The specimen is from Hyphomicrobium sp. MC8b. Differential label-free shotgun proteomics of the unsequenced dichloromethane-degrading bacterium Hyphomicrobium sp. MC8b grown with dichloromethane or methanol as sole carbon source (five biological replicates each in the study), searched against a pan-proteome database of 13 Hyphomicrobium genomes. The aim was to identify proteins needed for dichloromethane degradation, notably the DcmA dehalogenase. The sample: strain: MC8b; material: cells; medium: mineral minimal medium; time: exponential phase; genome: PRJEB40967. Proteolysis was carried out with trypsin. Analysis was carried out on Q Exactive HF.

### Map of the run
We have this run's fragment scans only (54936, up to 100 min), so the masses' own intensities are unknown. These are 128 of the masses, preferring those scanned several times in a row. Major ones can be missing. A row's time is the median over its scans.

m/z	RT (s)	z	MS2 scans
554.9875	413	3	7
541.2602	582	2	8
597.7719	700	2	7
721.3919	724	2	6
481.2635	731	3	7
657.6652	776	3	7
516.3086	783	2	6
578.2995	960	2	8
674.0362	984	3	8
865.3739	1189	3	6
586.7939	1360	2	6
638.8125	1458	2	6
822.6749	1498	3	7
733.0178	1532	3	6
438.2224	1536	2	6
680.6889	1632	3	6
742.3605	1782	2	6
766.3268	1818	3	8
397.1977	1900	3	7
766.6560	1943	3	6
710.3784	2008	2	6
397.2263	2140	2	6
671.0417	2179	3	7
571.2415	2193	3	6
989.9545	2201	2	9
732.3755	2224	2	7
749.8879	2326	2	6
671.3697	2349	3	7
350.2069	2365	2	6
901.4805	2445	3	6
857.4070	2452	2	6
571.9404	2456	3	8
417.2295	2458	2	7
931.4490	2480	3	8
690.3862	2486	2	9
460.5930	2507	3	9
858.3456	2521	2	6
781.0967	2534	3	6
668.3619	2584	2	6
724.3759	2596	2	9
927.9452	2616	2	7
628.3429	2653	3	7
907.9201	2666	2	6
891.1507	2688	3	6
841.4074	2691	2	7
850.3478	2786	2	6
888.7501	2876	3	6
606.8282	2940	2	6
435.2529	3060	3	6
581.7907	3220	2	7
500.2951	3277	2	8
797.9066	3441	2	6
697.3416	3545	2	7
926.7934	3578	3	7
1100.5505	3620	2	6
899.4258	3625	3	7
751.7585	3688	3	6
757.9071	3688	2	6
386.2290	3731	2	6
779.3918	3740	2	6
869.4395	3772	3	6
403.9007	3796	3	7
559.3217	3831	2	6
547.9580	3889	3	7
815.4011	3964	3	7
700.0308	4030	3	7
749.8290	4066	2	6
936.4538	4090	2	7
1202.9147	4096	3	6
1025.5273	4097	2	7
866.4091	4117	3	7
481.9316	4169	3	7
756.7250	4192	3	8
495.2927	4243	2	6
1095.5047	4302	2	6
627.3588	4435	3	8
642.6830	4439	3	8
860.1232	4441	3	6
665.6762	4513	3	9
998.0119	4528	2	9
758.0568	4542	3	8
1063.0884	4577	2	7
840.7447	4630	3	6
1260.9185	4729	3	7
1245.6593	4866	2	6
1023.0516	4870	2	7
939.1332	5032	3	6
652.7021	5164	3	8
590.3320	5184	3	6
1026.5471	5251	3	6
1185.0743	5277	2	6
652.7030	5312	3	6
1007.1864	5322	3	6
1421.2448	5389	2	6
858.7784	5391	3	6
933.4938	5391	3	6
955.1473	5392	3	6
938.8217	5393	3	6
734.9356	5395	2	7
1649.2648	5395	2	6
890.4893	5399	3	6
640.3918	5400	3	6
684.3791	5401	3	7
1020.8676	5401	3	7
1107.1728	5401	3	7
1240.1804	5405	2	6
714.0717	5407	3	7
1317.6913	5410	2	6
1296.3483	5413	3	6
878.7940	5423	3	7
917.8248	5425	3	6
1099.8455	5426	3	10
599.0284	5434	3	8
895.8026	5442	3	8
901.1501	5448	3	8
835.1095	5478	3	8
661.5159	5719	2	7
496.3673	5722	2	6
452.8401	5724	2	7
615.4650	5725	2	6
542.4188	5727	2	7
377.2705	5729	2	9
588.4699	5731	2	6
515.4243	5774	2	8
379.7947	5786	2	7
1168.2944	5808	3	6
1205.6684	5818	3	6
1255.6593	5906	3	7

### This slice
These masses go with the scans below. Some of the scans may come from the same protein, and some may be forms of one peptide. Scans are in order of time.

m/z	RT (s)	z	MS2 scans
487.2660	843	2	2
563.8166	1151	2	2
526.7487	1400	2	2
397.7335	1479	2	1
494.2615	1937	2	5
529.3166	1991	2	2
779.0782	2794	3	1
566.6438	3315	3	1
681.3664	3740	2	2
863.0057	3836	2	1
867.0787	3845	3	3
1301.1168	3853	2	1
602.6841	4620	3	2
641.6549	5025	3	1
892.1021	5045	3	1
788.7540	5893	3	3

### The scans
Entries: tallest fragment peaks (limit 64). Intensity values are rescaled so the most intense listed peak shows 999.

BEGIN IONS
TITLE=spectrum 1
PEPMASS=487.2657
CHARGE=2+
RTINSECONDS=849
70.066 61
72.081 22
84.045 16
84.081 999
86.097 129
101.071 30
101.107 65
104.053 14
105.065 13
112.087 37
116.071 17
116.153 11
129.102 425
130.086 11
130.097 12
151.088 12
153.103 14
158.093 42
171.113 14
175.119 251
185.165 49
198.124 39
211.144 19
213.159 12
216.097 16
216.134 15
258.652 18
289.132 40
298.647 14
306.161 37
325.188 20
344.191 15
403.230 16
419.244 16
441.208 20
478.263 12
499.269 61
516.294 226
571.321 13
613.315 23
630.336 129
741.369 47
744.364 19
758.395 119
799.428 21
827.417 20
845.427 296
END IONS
Matches:
1. KSQNPLMR | confident
Source protein: DUF4167 domain-containing protein (HYPDE_41738, N0BIS3, Hyphomicrobium denitrificans)
Fragment annotation: {"175.119": "y1", "306.161": "y2", "419.244": "y3", "516.294": "y4", "258.652": "y4 2+", "630.336": "y5", "758.395": "y6", "845.427": "y7", "216.134": "b2", "344.191": "b3", "799.428": "b7", "158.093": "y1-NH3", "289.132": "y2-NH3", "499.269": "y4-NH3", "613.315": "y5-NH3", "741.369": "y6-NH3", "827.417": "y7-H2O", "198.124": "b2-H2O", "441.208": "b4-NH3", "101.107": "a1", "478.263": "p-H2O 2+", "211.144": "PL internal", "216.097": "SQ internal", "325.188": "NPL internal", "70.066": "imm(P)", "84.045": "imm(Q-NH3)", "84.081": "imm(K-NH3)", "86.097": "imm(L/I)", "101.071": "imm(Q)", "104.053": "imm(M)", "112.087": "imm(R-NH3)"}

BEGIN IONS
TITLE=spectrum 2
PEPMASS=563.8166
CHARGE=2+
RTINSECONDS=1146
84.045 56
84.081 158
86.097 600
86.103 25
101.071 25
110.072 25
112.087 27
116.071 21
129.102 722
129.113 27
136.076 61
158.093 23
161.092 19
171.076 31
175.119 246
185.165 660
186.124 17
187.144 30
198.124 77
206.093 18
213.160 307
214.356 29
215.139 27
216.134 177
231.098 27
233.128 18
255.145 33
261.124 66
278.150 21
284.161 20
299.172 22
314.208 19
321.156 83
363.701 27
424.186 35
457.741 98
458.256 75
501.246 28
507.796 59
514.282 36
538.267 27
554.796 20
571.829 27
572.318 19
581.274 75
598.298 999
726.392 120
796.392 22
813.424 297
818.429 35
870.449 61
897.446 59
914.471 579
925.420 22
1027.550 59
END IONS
Matches:
1. VLTSKPYYR | confident
Fragment annotation: {"175.119": "y1", "501.246": "y3", "598.298": "y4", "726.392": "y5", "363.701": "y5 2+", "813.424": "y6", "914.471": "y7", "457.741": "y7 2+", "1027.550": "y8", "514.282": "y8 2+", "213.160": "b2", "314.208": "b3", "158.093": "y1-NH3", "321.156": "y2-NH3", "581.274": "y4-NH3", "796.392": "y6-NH3", "897.446": "y7-NH3", "185.165": "a2", "187.144": "LT-CO internal", "198.124": "SK-H2O internal", "215.139": "LT internal", "216.134": "SK internal", "233.128": "PY-CO internal", "261.124": "PY internal", "424.186": "PYY internal", "84.081": "imm(K-NH3)", "86.097": "imm(L/I)", "112.087": "imm(R-NH3)", "129.113": "imm(R)", "136.076": "imm(Y)"}

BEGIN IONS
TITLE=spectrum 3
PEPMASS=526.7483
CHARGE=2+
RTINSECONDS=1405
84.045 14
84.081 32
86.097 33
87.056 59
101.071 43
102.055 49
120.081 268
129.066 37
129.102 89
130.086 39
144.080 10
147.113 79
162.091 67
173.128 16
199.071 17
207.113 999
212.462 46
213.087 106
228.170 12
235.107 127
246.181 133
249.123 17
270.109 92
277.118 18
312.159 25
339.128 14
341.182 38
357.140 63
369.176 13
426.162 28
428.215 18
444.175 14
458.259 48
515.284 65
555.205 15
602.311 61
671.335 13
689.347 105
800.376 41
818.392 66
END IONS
Matches:
1. SFESSGPDVK | confident
Source protein: DUF4167 domain-containing protein (HYPDE_41738, N0BIS3, Hyphomicrobium denitrificans)
Fragment annotation: {"147.113": "y1", "246.181": "y2", "458.259": "y4", "515.284": "y5", "602.311": "y6", "689.347": "y7", "818.392": "y8", "235.107": "b2", "129.102": "y1-H2O", "130.086": "y1-NH3", "228.170": "y2-H2O", "671.335": "y7-H2O", "800.376": "y8-H2O", "207.113": "a2", "213.087": "PD internal", "249.123": "FE-CO internal", "270.109": "GPD internal", "277.118": "FE internal", "357.140": "SGPD internal", "369.176": "GPDV internal", "84.045": "imm(E-H2O)", "84.081": "imm(K-NH3)", "102.055": "imm(E)", "120.081": "imm(F)"}

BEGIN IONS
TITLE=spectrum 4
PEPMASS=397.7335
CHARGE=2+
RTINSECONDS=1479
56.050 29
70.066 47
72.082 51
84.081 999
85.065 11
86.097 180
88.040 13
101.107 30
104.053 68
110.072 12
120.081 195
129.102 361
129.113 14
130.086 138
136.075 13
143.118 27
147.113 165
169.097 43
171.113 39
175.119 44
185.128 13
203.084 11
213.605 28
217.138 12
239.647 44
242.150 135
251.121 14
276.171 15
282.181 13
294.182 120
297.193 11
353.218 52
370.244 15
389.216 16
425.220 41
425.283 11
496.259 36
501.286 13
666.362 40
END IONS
Matches:
1. KGIAMFK | confident
Source protein: Iron-sulfur cluster carrier protein (SAMN04488557_2739, A0A1I7NPZ0, Hyphomicrobium facile)
Fragment annotation: {"147.113": "y1", "294.182": "y2", "425.220": "y3", "496.259": "y4", "666.362": "y6", "370.244": "b4", "501.286": "b5", "129.102": "y1-H2O", "130.086": "y1-NH3", "276.171": "y2-H2O", "169.097": "b2-NH3", "282.181": "b3-NH3", "353.218": "b4-NH3", "101.107": "a1", "389.216": "p-NH3 2+", "242.150": "GIA internal", "84.081": "imm(K-NH3)", "86.097": "imm(L/I)", "104.053": "imm(M)", "120.081": "imm(F)"}

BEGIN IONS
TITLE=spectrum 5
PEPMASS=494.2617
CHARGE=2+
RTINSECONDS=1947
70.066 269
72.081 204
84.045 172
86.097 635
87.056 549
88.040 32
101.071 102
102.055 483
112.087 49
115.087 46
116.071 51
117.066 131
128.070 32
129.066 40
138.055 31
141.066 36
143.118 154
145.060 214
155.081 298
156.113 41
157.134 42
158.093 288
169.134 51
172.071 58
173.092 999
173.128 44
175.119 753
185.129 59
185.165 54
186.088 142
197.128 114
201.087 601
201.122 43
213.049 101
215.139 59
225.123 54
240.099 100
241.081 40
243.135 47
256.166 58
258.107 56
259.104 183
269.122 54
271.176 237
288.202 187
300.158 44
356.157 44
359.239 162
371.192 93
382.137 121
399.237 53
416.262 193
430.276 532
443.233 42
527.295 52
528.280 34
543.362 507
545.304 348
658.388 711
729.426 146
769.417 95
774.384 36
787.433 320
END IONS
Matches:
1. AEELEQLR | fairly confident
Source protein: Iron-sulfur cluster carrier protein (SAMN04488557_2739, A0A1I7NPZ0, Hyphomicrobium facile)
Fragment annotation: {"175.119": "y1", "288.202": "y2", "416.262": "y3", "545.304": "y4", "658.388": "y5", "787.433": "y6", "201.087": "b2", "158.093": "y1-NH3", "271.176": "y2-NH3", "399.237": "y3-NH3", "527.295": "y4-H2O", "528.280": "y4-NH3", "769.417": "y6-H2O", "173.092": "a2", "215.139": "EL-CO internal", "225.123": "EL-H2O internal", "240.099": "EQ-H2O internal", "243.135": "EL internal", "258.107": "EQ internal", "371.192": "LEQ internal", "84.045": "imm(E-H2O)", "86.097": "imm(L/I)", "101.071": "imm(Q)", "102.055": "imm(E)", "112.087": "imm(R-NH3)"}

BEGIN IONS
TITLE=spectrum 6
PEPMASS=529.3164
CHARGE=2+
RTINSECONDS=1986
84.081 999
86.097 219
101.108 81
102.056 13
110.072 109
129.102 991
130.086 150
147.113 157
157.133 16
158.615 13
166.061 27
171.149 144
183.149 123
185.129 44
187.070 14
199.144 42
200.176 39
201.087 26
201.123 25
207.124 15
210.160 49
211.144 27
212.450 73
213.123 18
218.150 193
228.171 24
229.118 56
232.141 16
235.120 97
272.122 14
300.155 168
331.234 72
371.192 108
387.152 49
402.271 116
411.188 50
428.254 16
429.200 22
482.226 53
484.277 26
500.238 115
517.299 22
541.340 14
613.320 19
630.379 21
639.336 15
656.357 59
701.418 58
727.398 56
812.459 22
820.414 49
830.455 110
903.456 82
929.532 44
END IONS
Matches:
1. KVEALDALAK | confident
Source protein: 3-oxoacyl-[acyl-carrier-protein] reductase (SAMN04488557_3991, A0A1I7NWK5, Hyphomicrobium facile)
Fragment annotation: {"147.113": "y1", "218.150": "y2", "331.234": "y3", "402.271": "y4", "517.299": "y5", "630.379": "y6", "701.418": "y7", "830.455": "y8", "929.532": "y9", "228.171": "b2", "428.254": "b4", "541.340": "b5", "656.357": "b6", "727.398": "b7", "129.102": "y1-H2O", "130.086": "y1-NH3", "201.123": "y2-NH3", "812.459": "y8-H2O", "210.160": "b2-H2O", "211.144": "b2-NH3", "639.336": "b6-NH3", "101.108": "a1", "200.176": "a2", "300.155": "VEA internal", "371.192": "ALDA internal", "429.200": "EALD internal", "84.081": "imm(K-NH3)", "86.097": "imm(L/I)", "102.056": "imm(E)"}

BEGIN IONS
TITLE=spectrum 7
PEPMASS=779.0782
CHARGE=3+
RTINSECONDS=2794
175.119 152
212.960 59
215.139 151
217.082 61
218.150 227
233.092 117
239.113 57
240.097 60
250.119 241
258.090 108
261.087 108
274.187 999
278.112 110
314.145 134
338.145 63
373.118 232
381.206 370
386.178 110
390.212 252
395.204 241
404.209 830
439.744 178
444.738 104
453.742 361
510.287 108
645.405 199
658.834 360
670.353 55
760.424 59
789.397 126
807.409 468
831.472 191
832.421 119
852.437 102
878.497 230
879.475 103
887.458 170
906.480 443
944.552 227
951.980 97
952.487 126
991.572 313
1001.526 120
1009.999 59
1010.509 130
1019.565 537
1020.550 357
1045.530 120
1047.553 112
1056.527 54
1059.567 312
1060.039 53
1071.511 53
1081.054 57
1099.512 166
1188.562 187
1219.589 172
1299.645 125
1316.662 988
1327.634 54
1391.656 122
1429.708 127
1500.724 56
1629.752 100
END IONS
Matches:
1. ELGDRVHVLPC[+57.0215]DLADR[+14.0157]ASVAK | leaning
Source protein: a variant or close relative of 3-oxoacyl-[acyl-carrier-protein] reductase (SAMN04488557_3991, A0A1I7NWK5, Hyphomicrobium facile), if the peptide is right
Fragment annotation: {"218.150": "y2", "645.405": "y6", "760.424": "y7", "831.472": "y8", "944.552": "y9", "1059.567": "y10", "1316.662": "y12", "658.834": "y12 2+", "670.353": "b6", "807.409": "b7", "404.209": "b7 2+", "906.480": "b8", "453.742": "b8 2+", "1019.565": "b9", "510.287": "b9 2+", "1391.656": "b12", "1009.999": "b18 2+", "1299.645": "y12-NH3", "789.397": "b7-H2O", "395.204": "b7-H2O 2+", "444.738": "b8-H2O 2+", "215.139": "a2", "991.572": "a9", "258.090": "PC[+57.0215] internal", "373.118": "PC[+57.0215]D internal", "1010.509": "b18 2+ isotope"}

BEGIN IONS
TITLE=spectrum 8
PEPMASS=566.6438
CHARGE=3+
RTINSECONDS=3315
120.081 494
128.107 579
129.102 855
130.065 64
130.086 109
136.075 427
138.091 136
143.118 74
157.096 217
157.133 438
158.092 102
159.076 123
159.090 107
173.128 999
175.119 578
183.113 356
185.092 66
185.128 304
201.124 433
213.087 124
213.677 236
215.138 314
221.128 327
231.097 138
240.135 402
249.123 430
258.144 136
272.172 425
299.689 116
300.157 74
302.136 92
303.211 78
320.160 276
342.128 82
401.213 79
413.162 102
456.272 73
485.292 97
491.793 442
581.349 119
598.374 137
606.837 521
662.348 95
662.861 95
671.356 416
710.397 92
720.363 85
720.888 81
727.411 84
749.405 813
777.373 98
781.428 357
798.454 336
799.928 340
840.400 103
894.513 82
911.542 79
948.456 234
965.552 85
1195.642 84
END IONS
Matches: no peptide assigned

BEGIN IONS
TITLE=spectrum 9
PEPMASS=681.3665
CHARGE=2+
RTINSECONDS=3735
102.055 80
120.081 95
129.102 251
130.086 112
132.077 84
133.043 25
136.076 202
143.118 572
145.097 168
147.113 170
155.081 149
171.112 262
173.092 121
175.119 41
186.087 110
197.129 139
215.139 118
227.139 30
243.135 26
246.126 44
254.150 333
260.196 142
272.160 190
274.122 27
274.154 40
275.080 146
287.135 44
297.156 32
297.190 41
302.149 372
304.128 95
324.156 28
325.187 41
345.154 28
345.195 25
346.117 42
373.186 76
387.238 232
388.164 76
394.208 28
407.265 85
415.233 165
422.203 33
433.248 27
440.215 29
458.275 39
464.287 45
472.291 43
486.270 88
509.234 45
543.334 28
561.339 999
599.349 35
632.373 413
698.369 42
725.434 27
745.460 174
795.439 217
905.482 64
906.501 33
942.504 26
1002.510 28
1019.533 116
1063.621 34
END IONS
Matches:
1. GITANC[+57.0215]IAPGFIK | confident
Source protein: 3-oxoacyl-[acyl-carrier-protein] reductase (SAMN04488557_3991, A0A1I7NWK5, Hyphomicrobium facile)
Fragment annotation: {"147.113": "y1", "260.196": "y2", "407.265": "y3", "464.287": "y4", "561.339": "y5", "632.373": "y6", "745.460": "y7", "905.482": "y8", "1019.533": "y9", "171.112": "b2", "272.160": "b3", "129.102": "y1-H2O", "130.086": "y1-NH3", "1002.510": "y9-NH3", "254.150": "b3-H2O", "325.187": "b4-H2O", "440.215": "b5-NH3", "143.118": "a2", "145.097": "TA-CO internal", "155.081": "PG internal", "173.092": "TA internal", "186.087": "AN internal", "197.129": "IT-H2O internal", "215.139": "IT internal", "246.126": "C[+57.0215]I-CO internal", "274.122": "C[+57.0215]I internal", "275.080": "NC[+57.0215] internal", "287.135": "TAN internal", "302.149": "PGF internal", "346.117": "ANC[+57.0215] internal", "373.186": "APGF internal", "388.164": "NC[+57.0215]I internal", "415.233": "PGFI internal", "120.081": "imm(F)", "133.043": "imm(C(cam))"}

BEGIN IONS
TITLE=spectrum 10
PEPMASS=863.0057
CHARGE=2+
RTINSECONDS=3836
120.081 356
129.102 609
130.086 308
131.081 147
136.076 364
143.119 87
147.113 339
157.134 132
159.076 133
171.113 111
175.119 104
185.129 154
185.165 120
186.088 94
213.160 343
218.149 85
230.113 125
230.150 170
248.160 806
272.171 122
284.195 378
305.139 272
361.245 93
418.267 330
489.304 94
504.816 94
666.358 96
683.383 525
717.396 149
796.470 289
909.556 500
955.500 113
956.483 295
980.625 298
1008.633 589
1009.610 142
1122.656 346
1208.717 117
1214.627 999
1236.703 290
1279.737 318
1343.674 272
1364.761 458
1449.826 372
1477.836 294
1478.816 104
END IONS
Matches:
1. ALGGRLDILVNNAGLTK | confident
Source protein: 3-oxoacyl-[acyl-carrier-protein] reductase (SAMN04488557_3991, A0A1I7NWK5, Hyphomicrobium facile)
Fragment annotation: {"147.113": "y1", "248.160": "y2", "361.245": "y3", "418.267": "y4", "489.304": "y5", "717.396": "y7", "185.129": "b2", "683.383": "b7", "796.470": "b8", "909.556": "b9", "1008.633": "b10", "504.816": "b10 2+", "1122.656": "b11", "1236.703": "b12", "1364.761": "b14", "1477.836": "b15", "129.102": "y1-H2O", "130.086": "y1-NH3", "230.150": "y2-H2O", "666.358": "b7-NH3", "157.134": "a2", "980.625": "a10", "1208.717": "a12", "143.119": "LG-CO internal", "171.113": "LG internal", "185.165": "LV-CO internal", "186.088": "NA internal", "213.160": "LV internal"}

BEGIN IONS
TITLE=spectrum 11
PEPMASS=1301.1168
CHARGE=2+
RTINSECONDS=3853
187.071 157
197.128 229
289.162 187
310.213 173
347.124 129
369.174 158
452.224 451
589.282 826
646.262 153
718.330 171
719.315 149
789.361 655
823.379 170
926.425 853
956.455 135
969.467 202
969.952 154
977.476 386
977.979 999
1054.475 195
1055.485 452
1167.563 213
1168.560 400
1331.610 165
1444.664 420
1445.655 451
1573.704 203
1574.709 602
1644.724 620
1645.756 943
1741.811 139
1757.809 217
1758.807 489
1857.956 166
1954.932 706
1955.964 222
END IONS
Matches:
1. DALSSGDPVLAENYLQHAEHYNR isolated at M+2 | fairly confident
2. DALSSGDPVLAEN[+0.9840]YLQHAEHYNR isolated at M+1 | doubtful
Deamidation and a 13C precursor both add about 1 Da.
Source protein: DUF4167 domain-containing protein (HYPDE_41738, N0BIS3, Hyphomicrobium denitrificans)
Fragment annotation (first sequence): {"289.162": "y2", "452.224": "y3", "589.282": "y4", "718.330": "y5", "789.361": "y6", "926.425": "y7", "1054.475": "y8", "1167.563": "y9", "1444.664": "y11", "1573.704": "y12", "1644.724": "y13", "1757.809": "y14", "977.476": "y16 2+", "187.071": "b2", "646.262": "b7", "369.174": "b4-H2O", "197.128": "PV internal", "310.213": "PVL internal", "977.979": "y16 2+ isotope", "1055.485": "y8 isotope", "1168.560": "y9 isotope", "1445.655": "y11 isotope", "1574.709": "y12 isotope", "1758.807": "y14 isotope"}

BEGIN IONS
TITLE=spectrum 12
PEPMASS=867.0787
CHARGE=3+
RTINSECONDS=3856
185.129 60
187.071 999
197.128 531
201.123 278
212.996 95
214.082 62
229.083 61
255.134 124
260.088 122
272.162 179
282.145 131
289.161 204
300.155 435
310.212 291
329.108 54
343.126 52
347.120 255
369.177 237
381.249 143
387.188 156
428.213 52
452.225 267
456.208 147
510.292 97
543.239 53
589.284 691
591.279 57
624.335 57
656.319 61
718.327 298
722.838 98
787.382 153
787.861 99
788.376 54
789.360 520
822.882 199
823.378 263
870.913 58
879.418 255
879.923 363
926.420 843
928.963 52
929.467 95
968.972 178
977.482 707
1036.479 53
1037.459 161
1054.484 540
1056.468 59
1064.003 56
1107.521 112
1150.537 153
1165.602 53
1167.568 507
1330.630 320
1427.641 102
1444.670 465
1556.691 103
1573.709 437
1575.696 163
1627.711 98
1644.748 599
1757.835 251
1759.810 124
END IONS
Matches:
1. DALSSGDPVLAENYLQHAEHYNR | confident
Source protein: DUF4167 domain-containing protein (HYPDE_41738, N0BIS3, Hyphomicrobium denitrificans)
Fragment annotation: {"289.161": "y2", "452.225": "y3", "589.284": "y4", "718.327": "y5", "789.360": "y6", "926.420": "y7", "1054.484": "y8", "1167.568": "y9", "1330.630": "y10", "1444.670": "y11", "722.838": "y11 2+", "1573.709": "y12", "1644.748": "y13", "822.882": "y13 2+", "1757.835": "y14", "879.418": "y14 2+", "928.963": "y15 2+", "977.482": "y16 2+", "1150.537": "y20 2+", "187.071": "b2", "300.155": "b3", "387.188": "b4", "1036.479": "y8-H2O", "1037.459": "y8-NH3", "1427.641": "y11-NH3", "1556.691": "y12-NH3", "1627.711": "y13-NH3", "870.913": "y14-NH3 2+", "968.972": "y16-NH3 2+", "282.145": "b3-H2O", "369.177": "b4-H2O", "456.208": "b5-H2O", "272.162": "a3", "185.129": "AL internal", "197.128": "PV internal", "201.123": "LS internal", "260.088": "SGD internal", "310.212": "PVL internal", "347.120": "SSGD internal", "381.249": "PVLA internal", "428.213": "LAEN internal", "510.292": "PVLAE internal", "624.335": "PVLAEN internal", "823.378": "y13 2+ isotope", "879.923": "y14 2+ isotope", "929.467": "y15 2+ isotope"}

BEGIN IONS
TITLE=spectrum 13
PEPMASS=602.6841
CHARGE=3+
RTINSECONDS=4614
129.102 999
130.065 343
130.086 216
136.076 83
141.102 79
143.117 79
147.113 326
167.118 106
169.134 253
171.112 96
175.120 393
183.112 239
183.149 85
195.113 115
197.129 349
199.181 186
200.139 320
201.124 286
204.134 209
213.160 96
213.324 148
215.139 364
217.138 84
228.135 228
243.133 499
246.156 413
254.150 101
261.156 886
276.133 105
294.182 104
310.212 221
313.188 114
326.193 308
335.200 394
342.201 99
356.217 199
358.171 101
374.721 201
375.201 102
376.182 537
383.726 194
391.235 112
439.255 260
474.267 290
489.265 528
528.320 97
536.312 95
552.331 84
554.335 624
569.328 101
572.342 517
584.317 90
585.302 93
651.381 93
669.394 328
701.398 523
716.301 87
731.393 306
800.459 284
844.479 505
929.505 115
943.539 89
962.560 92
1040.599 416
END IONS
Matches:
1. AKGTLTPPPLLEVIDGGK | confident
Source protein: Iron-sulfur cluster carrier protein (SAMN04488557_2739, A0A1I7NPZ0, Hyphomicrobium facile)
Fragment annotation: {"147.113": "y1", "204.134": "y2", "261.156": "y3", "376.182": "y4", "489.265": "y5", "943.539": "y9", "1040.599": "y10", "569.328": "y11 2+", "200.139": "b2", "572.342": "b6", "669.394": "b7", "335.200": "b7 2+", "383.726": "b8 2+", "129.102": "y1-H2O", "130.086": "y1-NH3", "358.171": "y4-H2O", "183.112": "b2-NH3", "554.335": "b6-H2O", "651.381": "b7-H2O", "326.193": "b7-H2O 2+", "374.721": "b8-H2O 2+", "167.118": "PP-CO internal", "195.113": "PP internal", "197.129": "TL-H2O internal", "213.160": "VI internal", "215.139": "TL internal", "243.133": "LE internal", "342.201": "LEV internal", "356.217": "LLE internal"}

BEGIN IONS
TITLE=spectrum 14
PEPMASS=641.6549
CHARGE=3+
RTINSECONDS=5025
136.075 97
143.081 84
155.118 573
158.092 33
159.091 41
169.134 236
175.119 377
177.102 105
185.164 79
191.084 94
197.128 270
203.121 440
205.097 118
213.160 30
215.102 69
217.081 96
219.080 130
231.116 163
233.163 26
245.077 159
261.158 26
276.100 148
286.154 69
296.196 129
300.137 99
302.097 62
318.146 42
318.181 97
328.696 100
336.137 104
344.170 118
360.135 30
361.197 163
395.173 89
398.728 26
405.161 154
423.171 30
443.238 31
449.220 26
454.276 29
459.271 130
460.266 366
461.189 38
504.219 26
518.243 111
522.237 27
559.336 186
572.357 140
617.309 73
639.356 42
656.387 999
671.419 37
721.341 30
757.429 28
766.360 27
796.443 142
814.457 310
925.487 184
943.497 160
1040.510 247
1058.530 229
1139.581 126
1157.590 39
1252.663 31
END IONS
Matches:
1. VMSMGFLVDEGTPVVWR | confident
Source protein: Iron-sulfur cluster carrier protein (SAMN04488557_2739, A0A1I7NPZ0, Hyphomicrobium facile)
Fragment annotation: {"175.119": "y1", "361.197": "y2", "460.266": "y3", "559.336": "y4", "656.387": "y5", "328.696": "y5 2+", "757.429": "y6", "814.457": "y7", "943.497": "y8", "1058.530": "y9", "1157.590": "y10", "231.116": "b2", "318.146": "b3", "766.360": "b7", "158.092": "y1-NH3", "344.170": "y2-NH3", "443.238": "y3-NH3", "639.356": "y5-NH3", "796.443": "y7-H2O", "398.728": "y7-H2O 2+", "925.487": "y8-H2O", "1040.510": "y9-H2O", "1139.581": "y10-H2O", "1252.663": "y11-H2O", "300.137": "b3-H2O", "203.121": "a2", "169.134": "PV-CO internal", "177.102": "GF-CO internal", "185.164": "LV-CO internal", "191.084": "MS-CO internal", "197.128": "PV internal", "205.097": "GF internal", "213.160": "LV internal", "215.102": "VD internal", "217.081": "DE-CO internal", "219.080": "MS internal", "233.163": "FL-CO internal", "245.077": "DE internal", "261.158": "FL internal", "276.100": "SMG internal", "286.154": "VW internal", "296.196": "PVV internal", "302.097": "DEG internal", "318.181": "GFL internal", "336.137": "MGF internal", "423.171": "SMGF internal", "449.220": "MGFL internal", "159.091": "imm(W)"}

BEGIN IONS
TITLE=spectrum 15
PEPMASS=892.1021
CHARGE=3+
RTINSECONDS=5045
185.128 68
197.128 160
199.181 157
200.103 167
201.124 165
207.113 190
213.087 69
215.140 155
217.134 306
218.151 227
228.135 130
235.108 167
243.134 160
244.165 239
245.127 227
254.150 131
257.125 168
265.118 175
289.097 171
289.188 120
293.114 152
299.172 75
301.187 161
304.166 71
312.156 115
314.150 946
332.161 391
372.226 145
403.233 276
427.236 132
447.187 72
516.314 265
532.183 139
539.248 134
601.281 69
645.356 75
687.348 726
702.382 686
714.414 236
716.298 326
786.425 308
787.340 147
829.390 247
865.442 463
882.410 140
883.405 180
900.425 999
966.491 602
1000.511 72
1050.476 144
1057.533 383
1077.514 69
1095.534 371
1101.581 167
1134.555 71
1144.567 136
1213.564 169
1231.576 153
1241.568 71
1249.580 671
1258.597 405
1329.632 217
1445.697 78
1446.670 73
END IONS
Matches: not identified

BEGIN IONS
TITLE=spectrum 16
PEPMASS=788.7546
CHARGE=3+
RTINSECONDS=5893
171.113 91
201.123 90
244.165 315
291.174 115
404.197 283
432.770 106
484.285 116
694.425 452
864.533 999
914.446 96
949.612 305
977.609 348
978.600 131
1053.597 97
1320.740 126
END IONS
Matches:
1. RVEVPILGIVENMSYFLC[+57.0215]PK | fairly confident
Source protein: a variant or close relative of Iron-sulfur cluster carrier protein (SAMN04488557_2739, A0A1I7NPZ0, Hyphomicrobium facile)
Fragment annotation: {"244.165": "y2", "404.197": "y3", "914.446": "y7", "484.285": "b4", "291.174": "b5 2+", "694.425": "b6", "864.533": "b8", "432.770": "b8 2+", "977.609": "b9", "171.113": "LG internal"}

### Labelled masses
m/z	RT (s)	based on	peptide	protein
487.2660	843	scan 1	KSQNPLMR	DUF4167 domain-containing protein (N0BIS3)
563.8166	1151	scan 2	VLTSKPYYR	-
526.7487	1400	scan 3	SFESSGPDVK	DUF4167 domain-containing protein (N0BIS3)
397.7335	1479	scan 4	KGIAMFK	Iron-sulfur cluster carrier protein (A0A1I7NPZ0)
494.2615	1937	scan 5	AEELEQLR	Iron-sulfur cluster carrier protein (A0A1I7NPZ0)
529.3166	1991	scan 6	KVEALDALAK	3-oxoacyl-[acyl-carrier-protein] reductase (A0A1I7NWK5)
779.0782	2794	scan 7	ELGDRVHVLPC[+57.0215]DLADR[+14.0157]ASVAK (uncertain)	a variant or close relative of 3-oxoacyl-[acyl-carrier-protein] reductase (A0A1I7NWK5), if the peptide is right
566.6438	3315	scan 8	unknown	-
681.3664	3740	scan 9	GITANC[+57.0215]IAPGFIK	3-oxoacyl-[acyl-carrier-protein] reductase (A0A1I7NWK5)
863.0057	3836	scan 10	ALGGRLDILVNNAGLTK	3-oxoacyl-[acyl-carrier-protein] reductase (A0A1I7NWK5)
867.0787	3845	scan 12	DALSSGDPVLAENYLQHAEHYNR	DUF4167 domain-containing protein (N0BIS3)
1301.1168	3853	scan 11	DALSSGDPVLAENYLQHAEHYNR isolated at M+2	DUF4167 domain-containing protein (N0BIS3)
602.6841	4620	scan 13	AKGTLTPPPLLEVIDGGK	Iron-sulfur cluster carrier protein (A0A1I7NPZ0)
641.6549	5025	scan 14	VMSMGFLVDEGTPVVWR	Iron-sulfur cluster carrier protein (A0A1I7NPZ0)
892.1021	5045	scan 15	unknown	-
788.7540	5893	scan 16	RVEVPILGIVENMSYFLC[+57.0215]PK	a variant or close relative of Iron-sulfur cluster carrier protein (A0A1I7NPZ0)

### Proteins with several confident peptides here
- Scans 1, 3, 11 and 12: 3 peptides of DUF4167 domain-containing protein (HYPDE_41738, N0BIS3, Hyphomicrobium denitrificans). These scans cover residues 20-37 and 55-77 of its 311 residues.
- Scans 4, 5, 13, 14 and 16: 5 peptides of Iron-sulfur cluster carrier protein (SAMN04488557_2739, A0A1I7NPZ0, Hyphomicrobium facile) or of its close relatives.
- Scans 6, 9 and 10: 3 peptides of 3-oxoacyl-[acyl-carrier-protein] reductase (SAMN04488557_3991, A0A1I7NWK5, Hyphomicrobium facile). These scans cover residues 39-48, 77-93 and 177-189 of its 248 residues. Scan 7 may belong here too.